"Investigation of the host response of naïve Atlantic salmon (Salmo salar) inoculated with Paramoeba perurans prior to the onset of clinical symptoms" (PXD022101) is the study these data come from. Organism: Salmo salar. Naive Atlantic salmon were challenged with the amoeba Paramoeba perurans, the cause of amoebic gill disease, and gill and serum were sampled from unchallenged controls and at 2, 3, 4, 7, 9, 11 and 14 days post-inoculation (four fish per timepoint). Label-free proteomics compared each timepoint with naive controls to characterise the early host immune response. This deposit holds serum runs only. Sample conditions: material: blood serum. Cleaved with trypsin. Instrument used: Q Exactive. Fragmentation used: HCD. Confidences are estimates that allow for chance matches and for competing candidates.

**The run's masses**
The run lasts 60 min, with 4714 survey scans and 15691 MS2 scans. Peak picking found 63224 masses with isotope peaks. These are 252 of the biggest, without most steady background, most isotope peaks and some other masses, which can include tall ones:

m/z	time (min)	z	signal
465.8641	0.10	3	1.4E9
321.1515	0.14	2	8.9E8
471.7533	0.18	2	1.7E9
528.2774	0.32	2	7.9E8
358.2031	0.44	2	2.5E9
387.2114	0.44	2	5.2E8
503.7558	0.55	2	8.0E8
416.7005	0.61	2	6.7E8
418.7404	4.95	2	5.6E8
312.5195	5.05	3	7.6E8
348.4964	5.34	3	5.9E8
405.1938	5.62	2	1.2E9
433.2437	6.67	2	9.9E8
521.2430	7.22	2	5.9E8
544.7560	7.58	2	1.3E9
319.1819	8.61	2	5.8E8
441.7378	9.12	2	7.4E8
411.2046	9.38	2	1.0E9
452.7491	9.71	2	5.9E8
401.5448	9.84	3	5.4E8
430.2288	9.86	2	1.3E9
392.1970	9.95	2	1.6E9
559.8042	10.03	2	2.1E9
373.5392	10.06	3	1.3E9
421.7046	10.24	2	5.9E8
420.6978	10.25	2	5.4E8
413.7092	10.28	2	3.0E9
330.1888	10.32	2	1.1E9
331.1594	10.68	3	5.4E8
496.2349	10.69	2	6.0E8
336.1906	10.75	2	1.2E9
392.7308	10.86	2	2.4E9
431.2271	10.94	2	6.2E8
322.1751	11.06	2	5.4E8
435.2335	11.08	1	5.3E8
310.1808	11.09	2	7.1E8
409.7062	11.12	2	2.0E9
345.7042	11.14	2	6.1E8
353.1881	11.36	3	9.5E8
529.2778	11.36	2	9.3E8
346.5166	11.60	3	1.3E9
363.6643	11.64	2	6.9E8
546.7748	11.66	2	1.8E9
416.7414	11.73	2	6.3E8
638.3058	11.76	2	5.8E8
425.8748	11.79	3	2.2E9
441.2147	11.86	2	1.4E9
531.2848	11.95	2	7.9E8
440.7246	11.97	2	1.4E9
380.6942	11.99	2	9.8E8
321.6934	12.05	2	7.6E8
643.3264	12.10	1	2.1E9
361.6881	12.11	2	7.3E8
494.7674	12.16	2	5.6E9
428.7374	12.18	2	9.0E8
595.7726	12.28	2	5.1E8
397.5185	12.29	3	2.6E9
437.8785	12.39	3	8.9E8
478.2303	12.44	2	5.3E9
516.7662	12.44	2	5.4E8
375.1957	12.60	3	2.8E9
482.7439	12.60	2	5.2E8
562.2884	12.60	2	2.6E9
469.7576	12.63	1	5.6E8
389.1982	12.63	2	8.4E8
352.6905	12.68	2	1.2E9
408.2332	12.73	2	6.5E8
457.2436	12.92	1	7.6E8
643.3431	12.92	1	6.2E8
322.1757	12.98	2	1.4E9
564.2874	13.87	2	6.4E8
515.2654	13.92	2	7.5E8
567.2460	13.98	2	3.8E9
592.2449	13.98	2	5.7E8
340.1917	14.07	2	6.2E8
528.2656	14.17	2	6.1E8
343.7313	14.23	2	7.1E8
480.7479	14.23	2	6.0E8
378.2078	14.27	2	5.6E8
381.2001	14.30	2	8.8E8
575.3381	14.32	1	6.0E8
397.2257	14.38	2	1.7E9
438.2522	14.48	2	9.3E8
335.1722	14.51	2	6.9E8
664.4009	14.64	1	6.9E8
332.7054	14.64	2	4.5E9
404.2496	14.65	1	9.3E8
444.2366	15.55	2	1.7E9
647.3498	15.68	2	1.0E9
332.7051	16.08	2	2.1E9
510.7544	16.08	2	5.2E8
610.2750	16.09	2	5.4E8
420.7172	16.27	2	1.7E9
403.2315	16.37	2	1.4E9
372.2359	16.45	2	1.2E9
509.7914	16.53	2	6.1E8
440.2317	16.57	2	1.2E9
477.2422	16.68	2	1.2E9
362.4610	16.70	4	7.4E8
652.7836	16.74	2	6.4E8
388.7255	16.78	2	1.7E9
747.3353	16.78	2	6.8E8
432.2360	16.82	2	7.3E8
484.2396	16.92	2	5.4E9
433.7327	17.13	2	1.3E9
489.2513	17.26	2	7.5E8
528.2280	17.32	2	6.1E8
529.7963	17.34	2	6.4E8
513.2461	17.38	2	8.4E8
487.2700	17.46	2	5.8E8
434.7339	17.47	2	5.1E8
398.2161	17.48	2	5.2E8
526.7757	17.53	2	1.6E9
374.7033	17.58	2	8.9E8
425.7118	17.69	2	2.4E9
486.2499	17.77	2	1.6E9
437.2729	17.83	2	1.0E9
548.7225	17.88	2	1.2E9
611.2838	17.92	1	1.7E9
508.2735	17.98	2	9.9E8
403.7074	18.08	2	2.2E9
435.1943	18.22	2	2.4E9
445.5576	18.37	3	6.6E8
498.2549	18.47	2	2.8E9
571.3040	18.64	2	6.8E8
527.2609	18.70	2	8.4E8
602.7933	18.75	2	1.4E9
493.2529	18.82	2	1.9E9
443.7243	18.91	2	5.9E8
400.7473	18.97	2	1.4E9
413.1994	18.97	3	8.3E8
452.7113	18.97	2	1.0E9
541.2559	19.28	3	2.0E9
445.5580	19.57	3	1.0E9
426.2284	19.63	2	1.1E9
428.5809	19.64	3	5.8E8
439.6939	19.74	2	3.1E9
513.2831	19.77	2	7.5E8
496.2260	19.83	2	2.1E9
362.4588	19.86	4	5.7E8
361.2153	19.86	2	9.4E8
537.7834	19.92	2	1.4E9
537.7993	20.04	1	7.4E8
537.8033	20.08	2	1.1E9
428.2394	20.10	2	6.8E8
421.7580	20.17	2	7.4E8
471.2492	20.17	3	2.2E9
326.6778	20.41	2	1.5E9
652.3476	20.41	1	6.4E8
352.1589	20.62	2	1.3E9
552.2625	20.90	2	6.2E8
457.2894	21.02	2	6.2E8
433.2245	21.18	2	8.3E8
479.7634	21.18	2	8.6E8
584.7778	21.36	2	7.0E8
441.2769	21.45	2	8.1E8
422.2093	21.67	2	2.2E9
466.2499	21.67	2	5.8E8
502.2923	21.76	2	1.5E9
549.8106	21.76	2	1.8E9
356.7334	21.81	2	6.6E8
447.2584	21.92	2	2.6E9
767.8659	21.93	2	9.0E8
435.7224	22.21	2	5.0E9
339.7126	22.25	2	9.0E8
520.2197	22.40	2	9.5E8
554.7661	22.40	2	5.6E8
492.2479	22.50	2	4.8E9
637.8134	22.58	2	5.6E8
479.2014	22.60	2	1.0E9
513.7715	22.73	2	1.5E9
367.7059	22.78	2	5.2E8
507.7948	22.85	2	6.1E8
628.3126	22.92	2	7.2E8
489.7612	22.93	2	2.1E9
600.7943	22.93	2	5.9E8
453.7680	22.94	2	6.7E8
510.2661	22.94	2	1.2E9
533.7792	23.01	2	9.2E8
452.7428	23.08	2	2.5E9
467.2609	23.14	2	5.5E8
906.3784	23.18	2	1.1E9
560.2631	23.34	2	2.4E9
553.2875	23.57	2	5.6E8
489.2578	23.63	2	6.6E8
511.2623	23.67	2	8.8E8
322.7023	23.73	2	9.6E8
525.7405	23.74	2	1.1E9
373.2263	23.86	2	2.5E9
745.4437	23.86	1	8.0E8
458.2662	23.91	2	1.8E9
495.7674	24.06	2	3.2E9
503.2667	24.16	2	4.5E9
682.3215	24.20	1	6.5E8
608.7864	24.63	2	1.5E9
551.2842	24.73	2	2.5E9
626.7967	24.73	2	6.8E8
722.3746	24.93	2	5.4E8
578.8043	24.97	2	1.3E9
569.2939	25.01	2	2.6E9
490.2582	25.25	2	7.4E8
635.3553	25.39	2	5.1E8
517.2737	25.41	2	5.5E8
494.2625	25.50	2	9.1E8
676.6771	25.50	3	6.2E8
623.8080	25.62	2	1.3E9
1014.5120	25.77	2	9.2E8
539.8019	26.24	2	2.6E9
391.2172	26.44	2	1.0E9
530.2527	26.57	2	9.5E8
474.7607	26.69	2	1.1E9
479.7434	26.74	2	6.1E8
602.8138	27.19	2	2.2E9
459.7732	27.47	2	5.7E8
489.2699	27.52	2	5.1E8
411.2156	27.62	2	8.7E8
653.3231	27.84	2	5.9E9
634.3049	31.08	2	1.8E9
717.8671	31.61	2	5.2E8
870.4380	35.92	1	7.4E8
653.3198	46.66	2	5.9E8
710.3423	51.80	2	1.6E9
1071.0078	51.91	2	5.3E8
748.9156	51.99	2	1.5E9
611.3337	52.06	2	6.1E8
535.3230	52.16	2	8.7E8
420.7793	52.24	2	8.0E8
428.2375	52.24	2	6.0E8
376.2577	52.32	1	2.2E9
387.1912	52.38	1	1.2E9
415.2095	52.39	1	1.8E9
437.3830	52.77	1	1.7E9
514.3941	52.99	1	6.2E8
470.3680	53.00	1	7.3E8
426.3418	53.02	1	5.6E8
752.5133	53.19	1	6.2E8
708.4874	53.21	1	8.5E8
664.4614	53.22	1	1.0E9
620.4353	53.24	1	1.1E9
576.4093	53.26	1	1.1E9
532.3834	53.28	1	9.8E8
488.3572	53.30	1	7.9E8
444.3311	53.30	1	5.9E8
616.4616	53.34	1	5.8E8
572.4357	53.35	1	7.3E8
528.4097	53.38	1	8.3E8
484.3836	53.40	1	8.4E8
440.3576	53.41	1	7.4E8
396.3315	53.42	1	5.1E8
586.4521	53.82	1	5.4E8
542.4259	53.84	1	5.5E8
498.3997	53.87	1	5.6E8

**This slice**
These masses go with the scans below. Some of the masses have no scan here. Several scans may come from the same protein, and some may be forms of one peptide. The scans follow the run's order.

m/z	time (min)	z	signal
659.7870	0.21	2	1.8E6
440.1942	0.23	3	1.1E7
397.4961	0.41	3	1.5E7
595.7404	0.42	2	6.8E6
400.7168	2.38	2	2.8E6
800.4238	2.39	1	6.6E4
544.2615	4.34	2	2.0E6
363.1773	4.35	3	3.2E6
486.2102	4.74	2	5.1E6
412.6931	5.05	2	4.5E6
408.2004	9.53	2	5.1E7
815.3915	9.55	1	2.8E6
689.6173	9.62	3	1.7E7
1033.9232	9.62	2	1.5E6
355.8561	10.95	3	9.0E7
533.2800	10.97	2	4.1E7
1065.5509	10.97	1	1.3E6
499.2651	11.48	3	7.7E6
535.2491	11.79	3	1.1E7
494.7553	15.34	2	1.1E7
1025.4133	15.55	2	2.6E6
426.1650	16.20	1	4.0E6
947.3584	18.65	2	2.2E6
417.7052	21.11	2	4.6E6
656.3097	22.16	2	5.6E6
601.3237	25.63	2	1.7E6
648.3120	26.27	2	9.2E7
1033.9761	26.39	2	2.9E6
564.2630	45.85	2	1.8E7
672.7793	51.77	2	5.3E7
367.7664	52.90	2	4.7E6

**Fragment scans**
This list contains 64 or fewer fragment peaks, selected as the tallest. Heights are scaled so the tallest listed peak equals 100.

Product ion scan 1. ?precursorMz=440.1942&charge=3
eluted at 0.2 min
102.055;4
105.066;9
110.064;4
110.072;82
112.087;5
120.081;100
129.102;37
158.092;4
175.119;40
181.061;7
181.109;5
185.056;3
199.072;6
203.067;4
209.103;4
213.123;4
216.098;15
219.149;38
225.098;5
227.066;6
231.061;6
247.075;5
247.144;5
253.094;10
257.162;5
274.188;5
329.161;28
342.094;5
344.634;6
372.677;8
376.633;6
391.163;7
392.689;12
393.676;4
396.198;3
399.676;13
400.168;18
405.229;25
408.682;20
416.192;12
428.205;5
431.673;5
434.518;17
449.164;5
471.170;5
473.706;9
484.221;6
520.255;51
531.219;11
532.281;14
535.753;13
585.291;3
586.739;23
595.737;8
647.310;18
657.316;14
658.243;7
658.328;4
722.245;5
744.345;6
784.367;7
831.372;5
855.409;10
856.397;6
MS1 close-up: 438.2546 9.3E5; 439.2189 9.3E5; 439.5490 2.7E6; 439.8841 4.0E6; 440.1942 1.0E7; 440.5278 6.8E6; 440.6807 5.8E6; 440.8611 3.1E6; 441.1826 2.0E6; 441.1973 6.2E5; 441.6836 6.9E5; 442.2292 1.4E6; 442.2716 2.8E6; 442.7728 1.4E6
Matched peaks:
175.119 → y1
274.188 → y2
405.229 → y3
520.255 → y4
657.316 → y5
329.161 → y5²⁺
744.345 → y6
372.677 → y6²⁺
831.372 → y7
416.192 → y7²⁺
473.706 → y8²⁺
531.219 → y9²⁺
595.737 → y10²⁺
400.168 → b7²⁺
158.092 → y1-NH3
257.162 → y2-NH3
586.739 → y10-H2O²⁺
471.170 → b4-NH3
391.163 → b7-H2O²⁺
449.164 → b8-NH3²⁺
434.518 → parent-NH3³⁺
185.056 → internal DS-H2O
203.067 → internal DS
225.098 → internal SH
231.061 → internal DD
247.075 → internal DM
253.094 → internal HD
102.055 → imm E
110.072 → imm H
112.087 → imm R-NH3
What it could be: {"KEDDSSHDMVR": "near certain"}

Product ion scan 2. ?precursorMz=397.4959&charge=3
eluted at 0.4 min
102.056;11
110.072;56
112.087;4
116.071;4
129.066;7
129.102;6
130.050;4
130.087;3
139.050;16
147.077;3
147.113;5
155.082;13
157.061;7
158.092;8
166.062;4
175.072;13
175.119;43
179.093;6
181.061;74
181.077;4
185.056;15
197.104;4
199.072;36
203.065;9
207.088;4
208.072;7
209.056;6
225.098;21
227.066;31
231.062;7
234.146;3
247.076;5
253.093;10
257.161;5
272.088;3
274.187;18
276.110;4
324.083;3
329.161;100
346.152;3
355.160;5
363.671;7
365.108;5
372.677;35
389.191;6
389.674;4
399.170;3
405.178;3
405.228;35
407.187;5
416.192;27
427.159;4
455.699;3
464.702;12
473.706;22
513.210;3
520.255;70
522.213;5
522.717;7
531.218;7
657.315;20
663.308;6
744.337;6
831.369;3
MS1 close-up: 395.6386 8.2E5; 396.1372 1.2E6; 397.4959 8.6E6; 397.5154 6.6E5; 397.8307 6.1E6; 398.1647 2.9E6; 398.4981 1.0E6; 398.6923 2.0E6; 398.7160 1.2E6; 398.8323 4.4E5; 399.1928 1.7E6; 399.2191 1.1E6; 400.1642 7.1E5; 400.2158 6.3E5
Relative to scan 1, the neutral mass is about 128.09 Da lighter. Shared peaks include scan 1's y3, y4, y5, y5²⁺, y6²⁺, y7²⁺, y8²⁺ and y9²⁺.
Matched peaks:
175.119 → y1
274.187 → y2
405.228 → y3
520.255 → y4
657.315 → y5
329.161 → y5²⁺
372.677 → y6²⁺
416.192 → y7²⁺
473.706 → y8²⁺
531.218 → y9²⁺
158.092 → y1-NH3
257.161 → y2-NH3
363.671 → y6-H2O²⁺
407.187 → y7-H2O²⁺
464.702 → y8-H2O²⁺
522.213 → y9-H2O²⁺
227.066 → b2-H2O
102.056 → a1
147.077 → internal SS-CO
157.061 → internal SS-H2O
175.072 → internal SS
185.056 → internal DS-H2O
197.104 → internal SH-CO
203.065 → internal DS
207.088 → internal SH-H2O
225.098 → internal SH
231.062 → internal DD
247.076 → internal DM
253.093 → internal HD
427.159 → internal DSSH
110.072 → imm H
112.087 → imm R-NH3
What it could be: {"EDDSSHDMVR": "near certain"}

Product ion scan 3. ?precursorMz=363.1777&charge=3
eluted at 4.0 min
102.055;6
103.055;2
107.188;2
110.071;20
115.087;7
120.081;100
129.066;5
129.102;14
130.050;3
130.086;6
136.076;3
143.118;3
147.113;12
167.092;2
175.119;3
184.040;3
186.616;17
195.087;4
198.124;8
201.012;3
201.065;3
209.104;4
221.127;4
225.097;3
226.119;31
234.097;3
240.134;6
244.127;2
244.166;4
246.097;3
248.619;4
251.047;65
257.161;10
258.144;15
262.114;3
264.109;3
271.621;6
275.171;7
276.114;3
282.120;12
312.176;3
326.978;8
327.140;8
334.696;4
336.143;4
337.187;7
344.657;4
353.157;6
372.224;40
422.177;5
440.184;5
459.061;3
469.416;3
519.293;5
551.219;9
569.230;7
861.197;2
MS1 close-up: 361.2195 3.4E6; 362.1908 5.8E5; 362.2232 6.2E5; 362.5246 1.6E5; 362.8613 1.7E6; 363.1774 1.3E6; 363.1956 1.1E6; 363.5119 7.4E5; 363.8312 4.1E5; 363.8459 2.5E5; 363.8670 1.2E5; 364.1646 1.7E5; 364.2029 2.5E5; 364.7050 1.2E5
Matched peaks:
147.113 → y1
275.171 → y2
372.224 → y3
186.616 → y3²⁺
519.293 → y4
282.120 → b3
353.157 → b4
440.184 → b5
569.230 → b6
129.102 → y1-H2O
130.086 → y1-NH3
257.161 → y2-H2O
258.144 → y2-NH3
264.109 → b3-H2O
422.177 → b5-H2O
551.219 → b6-H2O
276.114 → b6-H2O²⁺
198.124 → internal PQ-CO
209.104 → internal HA
225.097 → internal SH
226.119 → internal PQ
102.055 → imm E
110.071 → imm H
120.081 → imm F
What it could be: {"GSHASEFPQK": "near certain"}

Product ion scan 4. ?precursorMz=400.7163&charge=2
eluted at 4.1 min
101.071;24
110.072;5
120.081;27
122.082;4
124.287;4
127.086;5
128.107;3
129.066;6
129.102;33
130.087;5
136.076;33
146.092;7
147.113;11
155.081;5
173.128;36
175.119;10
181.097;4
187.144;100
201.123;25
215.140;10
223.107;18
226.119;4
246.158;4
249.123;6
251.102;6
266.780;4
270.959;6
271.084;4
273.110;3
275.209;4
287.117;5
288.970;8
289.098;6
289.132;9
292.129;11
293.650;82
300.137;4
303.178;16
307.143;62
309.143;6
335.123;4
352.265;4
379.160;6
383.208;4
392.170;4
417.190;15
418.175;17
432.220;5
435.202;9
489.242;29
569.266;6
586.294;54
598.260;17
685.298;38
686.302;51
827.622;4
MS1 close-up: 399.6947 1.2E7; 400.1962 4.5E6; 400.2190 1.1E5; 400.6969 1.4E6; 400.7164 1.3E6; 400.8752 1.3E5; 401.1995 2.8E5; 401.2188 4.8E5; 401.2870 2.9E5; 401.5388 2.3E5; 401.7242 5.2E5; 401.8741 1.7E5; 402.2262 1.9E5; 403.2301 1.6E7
Matched peaks:
175.119 → y1
303.178 → y2
432.220 → y3
489.242 → y4
586.294 → y5
293.650 → y5²⁺
215.140 → b2
569.266 → y5-NH3
187.144 → a2
101.071 → imm Q
What it could be: {"TIPGEQR": "very likely"}

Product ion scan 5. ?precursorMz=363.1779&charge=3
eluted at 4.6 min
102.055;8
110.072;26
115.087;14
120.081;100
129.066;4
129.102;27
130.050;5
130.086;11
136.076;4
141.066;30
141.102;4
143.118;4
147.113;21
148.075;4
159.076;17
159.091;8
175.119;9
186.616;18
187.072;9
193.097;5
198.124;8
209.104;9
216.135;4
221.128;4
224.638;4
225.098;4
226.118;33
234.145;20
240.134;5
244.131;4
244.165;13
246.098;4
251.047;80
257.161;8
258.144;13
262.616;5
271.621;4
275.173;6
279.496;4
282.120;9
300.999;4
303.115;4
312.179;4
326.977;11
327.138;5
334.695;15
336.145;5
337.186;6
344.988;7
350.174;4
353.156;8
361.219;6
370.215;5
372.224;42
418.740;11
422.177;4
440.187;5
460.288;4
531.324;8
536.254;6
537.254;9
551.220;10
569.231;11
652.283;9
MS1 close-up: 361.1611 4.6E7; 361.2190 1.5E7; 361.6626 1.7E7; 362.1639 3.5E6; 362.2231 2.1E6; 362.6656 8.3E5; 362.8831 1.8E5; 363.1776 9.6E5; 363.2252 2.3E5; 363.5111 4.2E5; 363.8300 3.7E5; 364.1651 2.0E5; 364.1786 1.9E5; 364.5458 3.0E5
The same precursor as scan 3. The peaks in common include scan 3's b3, b4, b5, b6, y1, y2, y3 and y3²⁺.
Matched peaks:
147.113 → y1
275.173 → y2
372.224 → y3
186.616 → y3²⁺
282.120 → b3
353.156 → b4
440.187 → b5
569.231 → b6
129.102 → y1-H2O
130.086 → y1-NH3
257.161 → y2-H2O
258.144 → y2-NH3
422.177 → b5-H2O
551.220 → b6-H2O
102.055 → imm E
110.072 → imm H
120.081 → imm F
What it could be: {"GSHASEFPQK": "near certain"}

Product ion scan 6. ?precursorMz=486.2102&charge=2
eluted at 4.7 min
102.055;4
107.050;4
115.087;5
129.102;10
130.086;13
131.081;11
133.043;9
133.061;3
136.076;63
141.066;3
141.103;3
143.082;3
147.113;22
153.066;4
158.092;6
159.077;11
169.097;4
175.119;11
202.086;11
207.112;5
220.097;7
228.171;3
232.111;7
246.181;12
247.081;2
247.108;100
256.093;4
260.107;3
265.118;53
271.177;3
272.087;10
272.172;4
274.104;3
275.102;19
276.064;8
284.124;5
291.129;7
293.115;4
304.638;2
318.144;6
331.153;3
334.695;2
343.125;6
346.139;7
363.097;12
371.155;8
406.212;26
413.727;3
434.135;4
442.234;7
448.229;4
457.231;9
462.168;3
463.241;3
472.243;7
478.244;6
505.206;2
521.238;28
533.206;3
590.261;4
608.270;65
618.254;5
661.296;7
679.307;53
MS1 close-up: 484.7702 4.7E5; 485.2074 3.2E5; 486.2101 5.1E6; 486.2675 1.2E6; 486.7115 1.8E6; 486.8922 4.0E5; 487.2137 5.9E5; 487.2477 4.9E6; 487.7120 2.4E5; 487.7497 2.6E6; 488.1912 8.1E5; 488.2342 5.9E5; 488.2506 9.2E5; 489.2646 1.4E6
Matched peaks:
147.113 → y1
246.181 → y2
406.212 → y3
521.238 → y4
608.270 → y5
304.638 → y5²⁺
679.307 → y6
293.115 → b2
129.102 → y1-H2O
130.086 → y1-NH3
228.171 → y2-H2O
590.261 → y5-H2O
661.296 → y6-H2O
331.153 → y6-H2O²⁺
275.102 → b2-H2O
346.139 → b3-H2O
102.055 → a1
265.118 → a2
131.081 → internal AS-CO
141.066 → internal AS-H2O
159.077 → internal AS
232.111 → internal C(cam)V-CO
256.093 → internal ASD-H2O
260.107 → internal C(cam)V
274.104 → internal ASD
276.064 → internal DC(cam)
363.097 → internal SDC(cam)
434.135 → internal ASDC(cam)
462.168 → internal SDC(cam)V
133.043 → imm C(cam)
136.076 → imm Y
What it could be: {"EYASDC(cam)VK": "near certain"}

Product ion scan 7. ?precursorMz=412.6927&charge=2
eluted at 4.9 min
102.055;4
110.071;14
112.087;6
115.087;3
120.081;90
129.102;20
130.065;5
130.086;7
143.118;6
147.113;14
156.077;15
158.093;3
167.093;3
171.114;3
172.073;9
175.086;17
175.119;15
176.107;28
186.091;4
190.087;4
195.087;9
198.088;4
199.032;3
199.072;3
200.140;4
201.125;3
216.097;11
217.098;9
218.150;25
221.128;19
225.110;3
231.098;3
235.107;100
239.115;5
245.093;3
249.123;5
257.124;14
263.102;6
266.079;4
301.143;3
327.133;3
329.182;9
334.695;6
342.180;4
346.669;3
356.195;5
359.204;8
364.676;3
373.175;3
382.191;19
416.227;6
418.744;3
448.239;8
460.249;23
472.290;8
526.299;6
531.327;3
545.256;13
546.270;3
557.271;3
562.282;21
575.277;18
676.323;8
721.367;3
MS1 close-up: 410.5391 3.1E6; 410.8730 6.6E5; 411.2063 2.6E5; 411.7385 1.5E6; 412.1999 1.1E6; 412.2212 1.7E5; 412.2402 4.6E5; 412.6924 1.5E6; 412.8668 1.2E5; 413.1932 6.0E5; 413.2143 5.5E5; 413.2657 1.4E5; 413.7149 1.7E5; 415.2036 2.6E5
Matched peaks:
147.113 → y1
218.150 → y2
448.239 → y4
562.282 → y5
263.102 → b2
129.102 → y1-H2O
130.086 → y1-NH3
200.140 → y2-H2O
201.125 → y2-NH3
329.182 → y3-H2O
545.256 → y5-NH3
346.669 → y6-NH3²⁺
245.093 → b2-H2O
235.107 → a2
198.088 → internal NT-H2O
216.097 → internal NT
231.098 → internal TE
102.055 → imm E
120.081 → imm F
What it could be: {"DFNTEAK": "toss-up"}

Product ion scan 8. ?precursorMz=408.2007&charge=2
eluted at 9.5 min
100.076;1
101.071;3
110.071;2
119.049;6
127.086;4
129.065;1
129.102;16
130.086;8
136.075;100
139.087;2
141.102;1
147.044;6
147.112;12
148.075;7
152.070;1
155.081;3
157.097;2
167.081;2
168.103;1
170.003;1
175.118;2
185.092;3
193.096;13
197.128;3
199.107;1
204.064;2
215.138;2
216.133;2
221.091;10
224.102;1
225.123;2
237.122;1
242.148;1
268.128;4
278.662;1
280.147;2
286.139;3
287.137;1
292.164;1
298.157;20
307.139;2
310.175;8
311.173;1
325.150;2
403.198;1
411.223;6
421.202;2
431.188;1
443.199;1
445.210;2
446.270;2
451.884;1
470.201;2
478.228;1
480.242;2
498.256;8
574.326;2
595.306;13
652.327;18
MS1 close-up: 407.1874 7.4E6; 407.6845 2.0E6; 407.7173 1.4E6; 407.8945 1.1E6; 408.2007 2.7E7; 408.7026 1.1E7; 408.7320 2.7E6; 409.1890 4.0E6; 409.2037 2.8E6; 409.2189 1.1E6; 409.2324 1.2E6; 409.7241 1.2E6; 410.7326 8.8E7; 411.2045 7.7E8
Matched peaks:
147.112 → y1
310.175 → y2
411.223 → y3
498.256 → y4
595.306 → y5
298.157 → y5²⁺
652.327 → y6
221.091 → b2
129.102 → y1-H2O
130.086 → y1-NH3
292.164 → y2-H2O
480.242 → y4-H2O
193.096 → a2
127.086 → internal GP-CO
155.081 → internal GP
157.097 → internal PS-CO
167.081 → internal PS-H2O
185.092 → internal PS
268.128 → internal PST-H2O
286.139 → internal PST
136.075 → imm Y
What it could be: {"YGPSTYK": "near certain"}

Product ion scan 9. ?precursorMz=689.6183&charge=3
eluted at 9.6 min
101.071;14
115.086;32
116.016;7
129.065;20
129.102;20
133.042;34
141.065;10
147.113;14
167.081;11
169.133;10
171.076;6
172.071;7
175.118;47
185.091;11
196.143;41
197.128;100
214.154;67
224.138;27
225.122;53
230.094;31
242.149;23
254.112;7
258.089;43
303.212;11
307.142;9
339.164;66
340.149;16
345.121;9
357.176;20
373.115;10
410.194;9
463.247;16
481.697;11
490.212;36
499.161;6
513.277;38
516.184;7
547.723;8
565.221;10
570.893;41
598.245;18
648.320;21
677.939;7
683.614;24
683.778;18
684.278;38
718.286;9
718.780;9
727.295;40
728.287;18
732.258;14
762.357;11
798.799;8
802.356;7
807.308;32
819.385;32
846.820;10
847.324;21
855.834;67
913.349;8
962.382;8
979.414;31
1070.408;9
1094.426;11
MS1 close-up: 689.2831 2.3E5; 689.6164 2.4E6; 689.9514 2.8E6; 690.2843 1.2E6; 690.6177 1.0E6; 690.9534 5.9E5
Matched peaks:
175.118 → y1
303.212 → y2
463.247 → y3
648.320 → y5
762.357 → y6
819.385 → y7
410.194 → y7²⁺
979.414 → y8
490.212 → y8²⁺
1094.426 → y9
547.723 → y9²⁺
598.245 → y10²⁺
683.778 → y12²⁺
727.295 → y13²⁺
807.308 → y14²⁺
855.834 → y15²⁺
570.893 → y15³⁺
913.349 → y16²⁺
242.149 → b2
357.176 → b3
802.356 → y7-NH3
962.382 → y8-NH3
481.697 → y8-NH3²⁺
718.286 → y13-H2O²⁺
718.780 → y13-NH3²⁺
798.799 → y14-NH3²⁺
846.820 → y15-H2O²⁺
847.324 → y15-NH3²⁺
224.138 → b2-H2O
225.122 → b2-NH3
339.164 → b3-H2O
340.149 → b3-NH3
1070.408 → b10-H2O
101.071 → a1
214.154 → a2
683.614 → parent-H2O³⁺
172.071 → internal GN
230.094 → internal PC(cam)-CO
258.089 → internal PC(cam)
345.121 → internal PC(cam)S
373.115 → internal DPC(cam)
516.184 → internal PC(cam)SGN
133.042 → imm C(cam)
What it could be: {"QLDPC(cam)SGNTDC(cam)GNGQC(cam)KR": "near certain"}

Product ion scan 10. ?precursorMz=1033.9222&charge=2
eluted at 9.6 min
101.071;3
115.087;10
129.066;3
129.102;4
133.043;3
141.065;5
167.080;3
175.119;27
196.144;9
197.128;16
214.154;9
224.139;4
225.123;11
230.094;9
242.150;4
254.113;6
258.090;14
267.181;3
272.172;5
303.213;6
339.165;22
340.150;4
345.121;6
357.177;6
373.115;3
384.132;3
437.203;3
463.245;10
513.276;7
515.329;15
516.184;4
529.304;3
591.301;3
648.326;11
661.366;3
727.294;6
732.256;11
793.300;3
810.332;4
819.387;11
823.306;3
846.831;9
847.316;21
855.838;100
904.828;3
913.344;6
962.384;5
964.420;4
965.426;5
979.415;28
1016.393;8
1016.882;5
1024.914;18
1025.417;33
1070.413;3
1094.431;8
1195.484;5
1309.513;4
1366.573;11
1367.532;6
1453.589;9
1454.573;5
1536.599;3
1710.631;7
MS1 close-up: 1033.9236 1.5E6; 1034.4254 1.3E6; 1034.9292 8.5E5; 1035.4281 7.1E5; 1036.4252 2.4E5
Same neutral mass as scan 9, at another charge and at about the same time. Shared peaks include scan 9's y3, y5, y7, y8, y9, y13²⁺, y15²⁺ and y16²⁺.
Matched peaks:
175.119 → y1
303.213 → y2
463.245 → y3
591.301 → y4
648.326 → y5
819.387 → y7
979.415 → y8
1094.431 → y9
1195.484 → y10
1366.573 → y12
1453.589 → y13
727.294 → y13²⁺
855.838 → y15²⁺
913.344 → y16²⁺
242.150 → b2
357.177 → b3
962.384 → y8-NH3
846.831 → y15-H2O²⁺
847.316 → y15-NH3²⁺
904.828 → y16-NH3²⁺
224.139 → b2-H2O
225.123 → b2-NH3
339.165 → b3-H2O
340.150 → b3-NH3
437.203 → b4-NH3
1070.413 → b10-H2O
101.071 → a1
214.154 → a2
1024.914 → parent-H2O²⁺
1025.417 → parent-NH3²⁺
230.094 → internal PC(cam)-CO
258.090 → internal PC(cam)
345.121 → internal PC(cam)S
373.115 → internal DPC(cam)
516.184 → internal PC(cam)SGN
133.043 → imm C(cam)
What it could be: {"QLDPC(cam)SGNTDC(cam)GNGQC(cam)KR": "near certain"}

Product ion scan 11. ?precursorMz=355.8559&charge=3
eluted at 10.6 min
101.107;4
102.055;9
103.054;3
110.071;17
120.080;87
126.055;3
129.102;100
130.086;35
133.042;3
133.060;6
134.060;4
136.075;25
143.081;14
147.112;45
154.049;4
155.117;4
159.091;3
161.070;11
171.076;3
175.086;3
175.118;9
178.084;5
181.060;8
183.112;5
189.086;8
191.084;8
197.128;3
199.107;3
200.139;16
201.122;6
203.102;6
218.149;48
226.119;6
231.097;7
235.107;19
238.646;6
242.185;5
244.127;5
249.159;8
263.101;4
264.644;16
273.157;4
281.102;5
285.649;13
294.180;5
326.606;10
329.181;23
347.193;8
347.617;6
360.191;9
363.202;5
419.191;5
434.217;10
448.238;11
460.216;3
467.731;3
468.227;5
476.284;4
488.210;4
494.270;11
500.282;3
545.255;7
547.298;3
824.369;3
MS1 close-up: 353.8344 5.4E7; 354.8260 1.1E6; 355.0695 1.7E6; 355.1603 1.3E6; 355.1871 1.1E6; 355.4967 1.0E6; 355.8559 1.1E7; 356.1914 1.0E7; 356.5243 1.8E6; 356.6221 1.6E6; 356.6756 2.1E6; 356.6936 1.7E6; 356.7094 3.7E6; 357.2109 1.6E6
Matched peaks:
147.112 → y1
218.149 → y2
347.193 → y3
448.238 → y4
824.369 → y7
242.185 → b2
360.191 → b6²⁺
129.102 → y1-H2O
130.086 → y1-NH3
200.139 → y2-H2O
201.122 → y2-NH3
329.181 → y3-H2O
545.255 → y5-NH3
467.731 → y8-H2O²⁺
468.227 → y8-NH3²⁺
244.127 → b4-NH3²⁺
203.102 → internal TE-CO
231.097 → internal TE
235.107 → internal DF-CO
263.101 → internal DF
101.107 → imm K
102.055 → imm E
120.080 → imm F
What it could be: {"LKDFNTEAK": "near certain"}

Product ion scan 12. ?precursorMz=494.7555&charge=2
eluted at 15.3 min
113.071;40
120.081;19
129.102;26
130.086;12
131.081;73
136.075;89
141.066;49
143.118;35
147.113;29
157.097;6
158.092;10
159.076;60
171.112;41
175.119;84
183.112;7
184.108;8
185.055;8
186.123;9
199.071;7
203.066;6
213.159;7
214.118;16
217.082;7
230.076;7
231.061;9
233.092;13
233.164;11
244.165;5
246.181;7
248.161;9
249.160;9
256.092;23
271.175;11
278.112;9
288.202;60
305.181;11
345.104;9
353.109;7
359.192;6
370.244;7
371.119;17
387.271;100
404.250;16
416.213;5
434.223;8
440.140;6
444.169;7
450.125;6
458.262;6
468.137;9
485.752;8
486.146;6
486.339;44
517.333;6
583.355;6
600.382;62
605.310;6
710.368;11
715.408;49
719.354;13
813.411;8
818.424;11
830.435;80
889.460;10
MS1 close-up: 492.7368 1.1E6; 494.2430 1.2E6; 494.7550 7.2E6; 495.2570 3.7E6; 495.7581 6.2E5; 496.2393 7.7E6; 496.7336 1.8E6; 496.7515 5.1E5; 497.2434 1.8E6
Matched peaks:
175.119 → y1
288.202 → y2
387.271 → y3
486.339 → y4
600.382 → y5
715.408 → y6
830.435 → y7
159.076 → b2
158.092 → y1-NH3
271.175 → y2-NH3
370.244 → y3-NH3
583.355 → y5-NH3
813.411 → y7-NH3
141.066 → b2-H2O
256.092 → b3-H2O
371.119 → b4-H2O
486.146 → b5-NH3
131.081 → a2
485.752 → parent-H2O²⁺
186.123 → internal NV-CO
199.071 → internal TD-H2O
203.066 → internal DD-CO
213.159 → internal VL
214.118 → internal NV
217.082 → internal TD
230.076 → internal DN
231.061 → internal DD
345.104 → internal DDN
444.169 → internal DDNV
What it could be: {"GTDDNVVLR": "near certain"}

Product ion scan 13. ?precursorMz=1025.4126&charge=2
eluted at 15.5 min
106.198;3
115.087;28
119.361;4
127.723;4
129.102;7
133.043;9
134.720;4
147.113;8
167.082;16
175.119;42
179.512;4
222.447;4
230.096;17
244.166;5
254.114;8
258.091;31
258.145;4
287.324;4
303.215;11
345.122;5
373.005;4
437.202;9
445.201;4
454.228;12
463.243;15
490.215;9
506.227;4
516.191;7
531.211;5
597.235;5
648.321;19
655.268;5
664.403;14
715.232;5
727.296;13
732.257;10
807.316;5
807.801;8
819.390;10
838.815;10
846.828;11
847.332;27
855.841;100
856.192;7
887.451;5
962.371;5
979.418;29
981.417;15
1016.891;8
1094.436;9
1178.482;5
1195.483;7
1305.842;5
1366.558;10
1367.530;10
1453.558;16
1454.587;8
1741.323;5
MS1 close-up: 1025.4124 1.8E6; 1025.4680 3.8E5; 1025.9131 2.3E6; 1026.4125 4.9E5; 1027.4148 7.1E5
Compared with scan 10, this peptide measures about 17.02 Da lighter. Recurring here: scan 10's y5, y7, y8, y9, y10, y12, y13²⁺ and y15²⁺.
Matched peaks:
175.119 → y1
303.215 → y2
463.243 → y3
648.321 → y5
819.390 → y7
979.418 → y8
1094.436 → y9
1195.483 → y10
655.268 → y11²⁺
1366.558 → y12
727.296 → y13²⁺
807.316 → y14²⁺
855.841 → y15²⁺
437.202 → b4
597.235 → b5
1178.482 → y10-NH3
846.828 → y15-H2O²⁺
847.332 → y15-NH3²⁺
1016.891 → parent-NH3²⁺
230.096 → internal PC(cam)-CO
258.091 → internal PC(cam)
345.122 → internal PC(cam)S
133.043 → imm C(cam)
What it could be: {"(pyro)-QLDPC(cam)SGNTDC(cam)GNGQC(cam)KR": "near certain"}

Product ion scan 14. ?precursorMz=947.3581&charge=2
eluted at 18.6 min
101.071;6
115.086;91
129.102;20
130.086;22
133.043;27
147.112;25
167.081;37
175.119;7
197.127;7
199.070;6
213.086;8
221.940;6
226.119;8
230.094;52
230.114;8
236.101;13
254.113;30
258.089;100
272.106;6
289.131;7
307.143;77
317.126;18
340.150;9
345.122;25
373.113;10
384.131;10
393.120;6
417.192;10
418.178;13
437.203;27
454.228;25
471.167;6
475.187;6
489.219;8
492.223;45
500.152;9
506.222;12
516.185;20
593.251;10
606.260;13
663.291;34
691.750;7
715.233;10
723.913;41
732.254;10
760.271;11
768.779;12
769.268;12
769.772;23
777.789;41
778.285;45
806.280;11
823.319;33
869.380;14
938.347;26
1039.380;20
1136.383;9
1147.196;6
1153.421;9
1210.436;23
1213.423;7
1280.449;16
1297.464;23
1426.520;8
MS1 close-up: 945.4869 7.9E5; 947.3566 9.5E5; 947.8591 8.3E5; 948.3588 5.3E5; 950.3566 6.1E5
Relative to scan 13, this peptide measures about 156.11 Da lighter. Shared peaks include that scan's b4. Shifted by that mass: that scan's y3 to 307.143 (y2 here), y5 to 492.223 (y4 here), y7 to 663.291 (y6 here), y8 to 823.319 (y7 here), y9 to 938.347 (y8 here).
Matched peaks:
147.112 → y1
307.143 → y2
492.223 → y4
606.260 → y5
663.291 → y6
823.319 → y7
938.347 → y8
1039.380 → y9
1153.421 → y10
1210.436 → y11
777.789 → y14²⁺
340.150 → b3
437.203 → b4
129.102 → y1-H2O
130.086 → y1-NH3
289.131 → y2-H2O
417.192 → y3-H2O
418.178 → y3-NH3
806.280 → y7-NH3
1280.449 → y12-NH3
768.779 → y14-H2O²⁺
769.268 → y14-NH3²⁺
1213.423 → b11-H2O
197.127 → a2
345.122 → internal PC(cam)S
516.185 → internal PC(cam)SGN
101.071 → imm Q
133.043 → imm C(cam)
778.285 → y14²⁺ isotope
What it could be: {"(pyro)-QLDPC(cam)SGNTDC(cam)GNGQC(cam)K": "near certain"}

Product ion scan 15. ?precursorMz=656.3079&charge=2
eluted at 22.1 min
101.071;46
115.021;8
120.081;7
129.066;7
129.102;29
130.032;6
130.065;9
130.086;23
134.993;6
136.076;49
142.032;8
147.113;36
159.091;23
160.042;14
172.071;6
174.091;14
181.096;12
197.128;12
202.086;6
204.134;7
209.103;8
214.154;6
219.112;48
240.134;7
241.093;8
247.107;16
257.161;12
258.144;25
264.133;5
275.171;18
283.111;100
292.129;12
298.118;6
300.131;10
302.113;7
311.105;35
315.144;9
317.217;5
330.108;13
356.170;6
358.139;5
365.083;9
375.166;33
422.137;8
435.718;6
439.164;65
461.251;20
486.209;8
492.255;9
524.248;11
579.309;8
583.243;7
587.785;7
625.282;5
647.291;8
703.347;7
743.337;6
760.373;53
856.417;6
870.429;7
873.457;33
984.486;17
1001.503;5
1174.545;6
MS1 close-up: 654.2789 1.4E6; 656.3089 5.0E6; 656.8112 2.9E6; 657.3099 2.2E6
Matched peaks:
147.113 → y1
275.171 → y2
461.251 → y3
703.347 → y5
760.373 → y6
873.457 → y7
311.105 → b2
439.164 → b3
129.102 → y1-H2O
130.086 → y1-NH3
257.161 → y2-H2O
258.144 → y2-NH3
984.486 → y8-NH3
247.107 → b2-CH4SO
375.166 → b3-CH4SO
422.137 → b3-NH3
283.111 → a2
172.071 → internal GN
264.133 → internal YQ-CO
292.129 → internal YQ
300.131 → internal GNQ
315.144 → internal QW
486.209 → internal GNQW
101.071 → imm Q
136.076 → imm Y
159.091 → imm W
What it could be: {"M(ox)YQIGNQWQK": "near certain"}

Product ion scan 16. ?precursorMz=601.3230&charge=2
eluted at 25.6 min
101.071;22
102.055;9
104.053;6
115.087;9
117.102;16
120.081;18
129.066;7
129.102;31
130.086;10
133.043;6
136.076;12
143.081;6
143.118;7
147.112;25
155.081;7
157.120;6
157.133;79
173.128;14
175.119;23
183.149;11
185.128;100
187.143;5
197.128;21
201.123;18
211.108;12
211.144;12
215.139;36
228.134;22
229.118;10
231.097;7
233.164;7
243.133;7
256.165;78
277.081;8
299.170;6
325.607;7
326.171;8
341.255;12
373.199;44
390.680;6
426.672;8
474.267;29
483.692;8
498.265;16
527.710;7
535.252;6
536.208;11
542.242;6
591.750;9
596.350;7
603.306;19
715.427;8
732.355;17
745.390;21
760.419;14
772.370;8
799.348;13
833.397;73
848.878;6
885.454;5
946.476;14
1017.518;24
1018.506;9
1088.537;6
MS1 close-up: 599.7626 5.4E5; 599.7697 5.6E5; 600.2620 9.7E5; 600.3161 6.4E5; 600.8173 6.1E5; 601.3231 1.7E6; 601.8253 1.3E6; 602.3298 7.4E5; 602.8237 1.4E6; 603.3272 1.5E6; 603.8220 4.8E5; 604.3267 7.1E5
Matched peaks:
175.119 → y1
474.267 → y4
603.306 → y5
732.355 → y6
833.397 → y7
946.476 → y8
1017.518 → y9
185.128 → b2
256.165 → b3
157.133 → a2
115.087 → internal AA-CO
143.081 → internal AA
187.143 → internal IT-CO
197.128 → internal IT-H2O
215.139 → internal IT
231.097 → internal TE
243.133 → internal LE
102.055 → imm E
What it could be: {"LAAITEEGLER": "near certain"}

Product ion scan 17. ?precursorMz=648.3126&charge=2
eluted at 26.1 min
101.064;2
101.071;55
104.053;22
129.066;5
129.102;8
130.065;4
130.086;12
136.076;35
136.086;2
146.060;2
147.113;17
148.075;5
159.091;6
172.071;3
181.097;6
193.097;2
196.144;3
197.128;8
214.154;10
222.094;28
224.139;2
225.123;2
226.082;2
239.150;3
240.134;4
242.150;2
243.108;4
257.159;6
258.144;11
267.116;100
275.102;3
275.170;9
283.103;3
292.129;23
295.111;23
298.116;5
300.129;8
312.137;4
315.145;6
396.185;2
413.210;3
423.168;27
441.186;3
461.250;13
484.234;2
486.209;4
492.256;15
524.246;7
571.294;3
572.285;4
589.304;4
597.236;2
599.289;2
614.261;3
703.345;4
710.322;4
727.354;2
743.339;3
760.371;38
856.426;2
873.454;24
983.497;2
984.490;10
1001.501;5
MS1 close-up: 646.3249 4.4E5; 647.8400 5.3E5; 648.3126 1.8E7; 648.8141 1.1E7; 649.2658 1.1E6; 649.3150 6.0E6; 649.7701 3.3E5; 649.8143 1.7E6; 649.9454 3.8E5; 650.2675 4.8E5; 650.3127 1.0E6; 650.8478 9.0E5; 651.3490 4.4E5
Against scan 15, this peptide measures about 15.99 Da lighter. Shared peaks include that scan's y1, y2, y3, y5, y6 and y7. Moved by the same mass: that scan's b2 to 295.111, b3 to 423.168.
Matched peaks:
147.113 → y1
275.170 → y2
461.250 → y3
589.304 → y4
703.345 → y5
760.371 → y6
873.454 → y7
1001.501 → y8
295.111 → b2
423.168 → b3
129.102 → y1-H2O
130.086 → y1-NH3
257.159 → y2-H2O
258.144 → y2-NH3
571.294 → y4-H2O
572.285 → y4-NH3
743.339 → y6-NH3
856.426 → y7-NH3
984.490 → y8-NH3
267.116 → a2
172.071 → internal GN
214.154 → internal QI-CO
242.150 → internal QI
243.108 → internal NQ
292.129 → internal YQ
300.129 → internal GNQ
315.145 → internal QW
413.210 → internal QIGN
486.209 → internal GNQW
101.071 → imm Q
104.053 → imm M
136.076 → imm Y
159.091 → imm W
What it could be: {"MYQIGNQWQK": "near certain"}

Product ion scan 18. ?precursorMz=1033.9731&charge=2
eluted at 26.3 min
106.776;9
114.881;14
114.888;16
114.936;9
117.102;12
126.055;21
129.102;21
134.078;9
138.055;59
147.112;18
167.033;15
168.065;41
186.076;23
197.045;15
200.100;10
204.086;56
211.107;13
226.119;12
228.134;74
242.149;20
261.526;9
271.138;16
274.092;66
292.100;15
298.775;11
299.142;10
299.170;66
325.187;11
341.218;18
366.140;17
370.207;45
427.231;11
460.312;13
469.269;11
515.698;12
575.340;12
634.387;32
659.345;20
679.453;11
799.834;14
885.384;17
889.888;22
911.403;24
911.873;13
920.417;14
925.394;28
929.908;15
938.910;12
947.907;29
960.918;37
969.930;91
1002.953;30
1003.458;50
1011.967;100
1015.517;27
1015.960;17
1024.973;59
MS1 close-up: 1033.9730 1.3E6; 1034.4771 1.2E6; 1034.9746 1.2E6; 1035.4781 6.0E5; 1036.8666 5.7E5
Matched peaks: none made
What it could be: none found

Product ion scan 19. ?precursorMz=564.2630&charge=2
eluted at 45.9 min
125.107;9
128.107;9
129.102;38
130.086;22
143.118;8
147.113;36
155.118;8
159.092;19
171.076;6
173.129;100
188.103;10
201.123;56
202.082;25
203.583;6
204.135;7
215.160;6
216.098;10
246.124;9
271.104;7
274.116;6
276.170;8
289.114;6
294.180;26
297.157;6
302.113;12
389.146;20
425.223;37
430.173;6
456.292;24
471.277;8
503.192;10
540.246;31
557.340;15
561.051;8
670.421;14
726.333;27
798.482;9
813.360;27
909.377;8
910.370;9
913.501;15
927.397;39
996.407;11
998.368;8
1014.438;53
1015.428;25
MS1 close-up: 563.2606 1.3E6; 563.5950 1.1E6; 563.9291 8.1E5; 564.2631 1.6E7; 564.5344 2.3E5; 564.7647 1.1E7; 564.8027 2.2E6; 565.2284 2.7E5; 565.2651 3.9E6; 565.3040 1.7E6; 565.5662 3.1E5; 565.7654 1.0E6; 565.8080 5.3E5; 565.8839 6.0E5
Matched peaks:
147.113 → y1
294.180 → y2
425.223 → y3
540.246 → y4
726.333 → y5
813.360 → y6
927.397 → y7
1014.438 → y8
201.123 → b2
129.102 → y1-H2O
130.086 → y1-NH3
276.170 → y2-H2O
909.377 → y7-H2O
910.370 → y7-NH3
996.407 → y8-H2O
297.157 → b3-H2O
173.129 → a2
202.082 → internal SN
246.124 → internal SW-CO
271.104 → internal SNS-H2O
274.116 → internal SW
289.114 → internal SNS
302.113 → internal WD
389.146 → internal SWD
503.192 → internal NSWD
159.092 → imm W
What it could be: {"ISNSWDMFK": "near certain"}
Probably co-isolated: NTDQLTPAIR (2+), giving b2 216.098, y4 456.292, y5 557.340, y6 670.421, y7 798.482

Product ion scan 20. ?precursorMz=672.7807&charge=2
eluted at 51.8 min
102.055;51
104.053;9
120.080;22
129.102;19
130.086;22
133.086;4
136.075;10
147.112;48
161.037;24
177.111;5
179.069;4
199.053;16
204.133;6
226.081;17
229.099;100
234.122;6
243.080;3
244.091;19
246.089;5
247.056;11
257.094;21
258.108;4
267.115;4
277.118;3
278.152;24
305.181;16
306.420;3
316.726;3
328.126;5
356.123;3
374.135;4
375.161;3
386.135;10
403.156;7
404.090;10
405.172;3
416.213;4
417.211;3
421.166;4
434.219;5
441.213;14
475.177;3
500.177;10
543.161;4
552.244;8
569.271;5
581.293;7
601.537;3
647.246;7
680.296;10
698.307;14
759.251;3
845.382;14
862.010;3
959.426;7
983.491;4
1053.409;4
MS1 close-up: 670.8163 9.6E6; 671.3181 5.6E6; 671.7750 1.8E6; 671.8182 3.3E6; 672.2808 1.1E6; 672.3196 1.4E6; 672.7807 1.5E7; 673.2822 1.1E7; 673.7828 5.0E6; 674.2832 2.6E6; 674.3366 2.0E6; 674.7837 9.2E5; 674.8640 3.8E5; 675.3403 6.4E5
Matched peaks:
147.112 → y1
278.152 → y2
441.213 → y3
569.271 → y4
698.307 → y5
845.382 → y6
959.426 → y7
257.094 → b2
386.135 → b3
500.177 → b4
647.246 → b5
129.102 → y1-H2O
130.086 → y1-NH3
552.244 → y4-NH3
680.296 → y5-H2O
229.099 → a2
226.081 → internal EN-H2O
244.091 → internal EN
258.108 → internal EQ
277.118 → internal FE
405.172 → internal FEQ
102.055 → imm E
104.053 → imm M
120.080 → imm F
136.075 → imm Y
What it could be: {"C(pyrocam)IENFEQYMK": "likely"}

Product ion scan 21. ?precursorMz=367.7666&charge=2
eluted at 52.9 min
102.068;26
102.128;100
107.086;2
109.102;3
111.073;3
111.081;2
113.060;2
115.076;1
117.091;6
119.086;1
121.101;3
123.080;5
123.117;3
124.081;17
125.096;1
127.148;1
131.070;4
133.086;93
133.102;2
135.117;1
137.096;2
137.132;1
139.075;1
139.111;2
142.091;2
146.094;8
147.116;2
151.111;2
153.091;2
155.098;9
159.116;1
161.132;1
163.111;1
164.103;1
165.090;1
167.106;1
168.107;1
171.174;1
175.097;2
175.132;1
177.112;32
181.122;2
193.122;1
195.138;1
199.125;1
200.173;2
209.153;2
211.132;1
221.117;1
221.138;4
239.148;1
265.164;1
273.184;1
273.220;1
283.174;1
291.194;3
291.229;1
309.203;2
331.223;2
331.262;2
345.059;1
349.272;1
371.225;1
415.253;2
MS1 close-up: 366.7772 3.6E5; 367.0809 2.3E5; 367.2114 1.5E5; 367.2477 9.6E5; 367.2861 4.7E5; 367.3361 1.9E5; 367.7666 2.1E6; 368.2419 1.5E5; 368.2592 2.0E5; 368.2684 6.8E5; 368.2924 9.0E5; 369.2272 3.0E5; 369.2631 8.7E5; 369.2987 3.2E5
Matched peaks: none made
What it could be: unassigned

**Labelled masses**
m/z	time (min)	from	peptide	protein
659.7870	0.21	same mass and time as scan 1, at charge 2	KEDDSSHDMVR	EGF-like domain-containing protein (A0A1S3S0Q1)
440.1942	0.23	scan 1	KEDDSSHDMVR	EGF-like domain-containing protein (A0A1S3S0Q1)
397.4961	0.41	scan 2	EDDSSHDMVR	EGF-like domain-containing protein (A0A1S3S0Q1)
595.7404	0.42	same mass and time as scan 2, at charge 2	EDDSSHDMVR	EGF-like domain-containing protein (A0A1S3S0Q1)
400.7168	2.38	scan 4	TIPGEQR	Fibronectin (A0ABM3D8R4)
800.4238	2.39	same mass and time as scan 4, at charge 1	TIPGEQR	Fibronectin (A0ABM3D8R4)
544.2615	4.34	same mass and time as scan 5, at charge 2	GSHASEFPQK	C-type lectin domain-containing protein (A0A1S3LBJ3)
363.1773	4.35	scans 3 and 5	GSHASEFPQK	C-type lectin domain-containing protein (A0A1S3LBJ3)
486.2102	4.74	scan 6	EYASDC(cam)VK	EGF-like domain-containing protein (A0A1S3S0Q1)
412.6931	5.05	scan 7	DFNTEAK (uncertain)	EGF-like domain-containing protein (A0A1S3S0Q1), if the peptide is right
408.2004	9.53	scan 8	YGPSTYK	EGF-like domain-containing protein (A0A1S3S0Q1)
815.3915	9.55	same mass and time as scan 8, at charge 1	YGPSTYK	EGF-like domain-containing protein (A0A1S3S0Q1)
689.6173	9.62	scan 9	QLDPC(cam)SGNTDC(cam)GNGQC(cam)KR	EGF-like domain-containing protein (A0A1S3S0Q1)
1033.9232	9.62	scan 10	QLDPC(cam)SGNTDC(cam)GNGQC(cam)KR	EGF-like domain-containing protein (A0A1S3S0Q1)
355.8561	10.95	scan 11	LKDFNTEAK	EGF-like domain-containing protein (A0A1S3S0Q1)
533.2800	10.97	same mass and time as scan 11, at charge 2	LKDFNTEAK	EGF-like domain-containing protein (A0A1S3S0Q1)
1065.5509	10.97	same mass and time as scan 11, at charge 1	LKDFNTEAK	EGF-like domain-containing protein (A0A1S3S0Q1)
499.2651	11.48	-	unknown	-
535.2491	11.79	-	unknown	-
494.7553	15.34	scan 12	GTDDNVVLR	Fibronectin (A0ABM3D8R4)
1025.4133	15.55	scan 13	(pyro)-QLDPC(cam)SGNTDC(cam)GNGQC(cam)KR	EGF-like domain-containing protein (A0A1S3S0Q1)
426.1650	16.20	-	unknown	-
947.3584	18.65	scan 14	(pyro)-QLDPC(cam)SGNTDC(cam)GNGQC(cam)K	EGF-like domain-containing protein (A0A1S3S0Q1)
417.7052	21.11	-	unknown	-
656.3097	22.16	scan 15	M(ox)YQIGNQWQK	Fibronectin (A0ABM3D8R4)
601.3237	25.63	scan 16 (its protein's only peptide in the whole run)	LAAITEEGLER	PSB6 (rests on one peptide)
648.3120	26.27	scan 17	MYQIGNQWQK	Fibronectin (A0ABM3D8R4)
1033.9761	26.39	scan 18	unknown	-
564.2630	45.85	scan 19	ISNSWDMFK	EGF-like domain-containing protein (A0A1S3S0Q1)
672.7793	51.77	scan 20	C(pyrocam)IENFEQYMK (uncertain)	EGF-like domain-containing protein (A0A1S3S0Q1), if the peptide is right
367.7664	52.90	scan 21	unknown	-

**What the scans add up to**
- Scans 1, 2, 6, 8, 9, 10, 11, 13, 14 and 19: 8 peptides of EGF-like domain-containing protein (LOC106606371, A0A1S3S0Q1). These scans cover residues 143-151, 243-251, 323-333, 362-369, 392-398 and 445-462 of its 512 residues. Scans 7 and 20 may belong here too.
- Scans 4, 12, 15 and 17: 3 peptides of Fibronectin (LOC100380696, A0ABM3D8R4). These scans cover residues 1787-1795, 1966-1972 and 2404-2413 of its 2492 residues.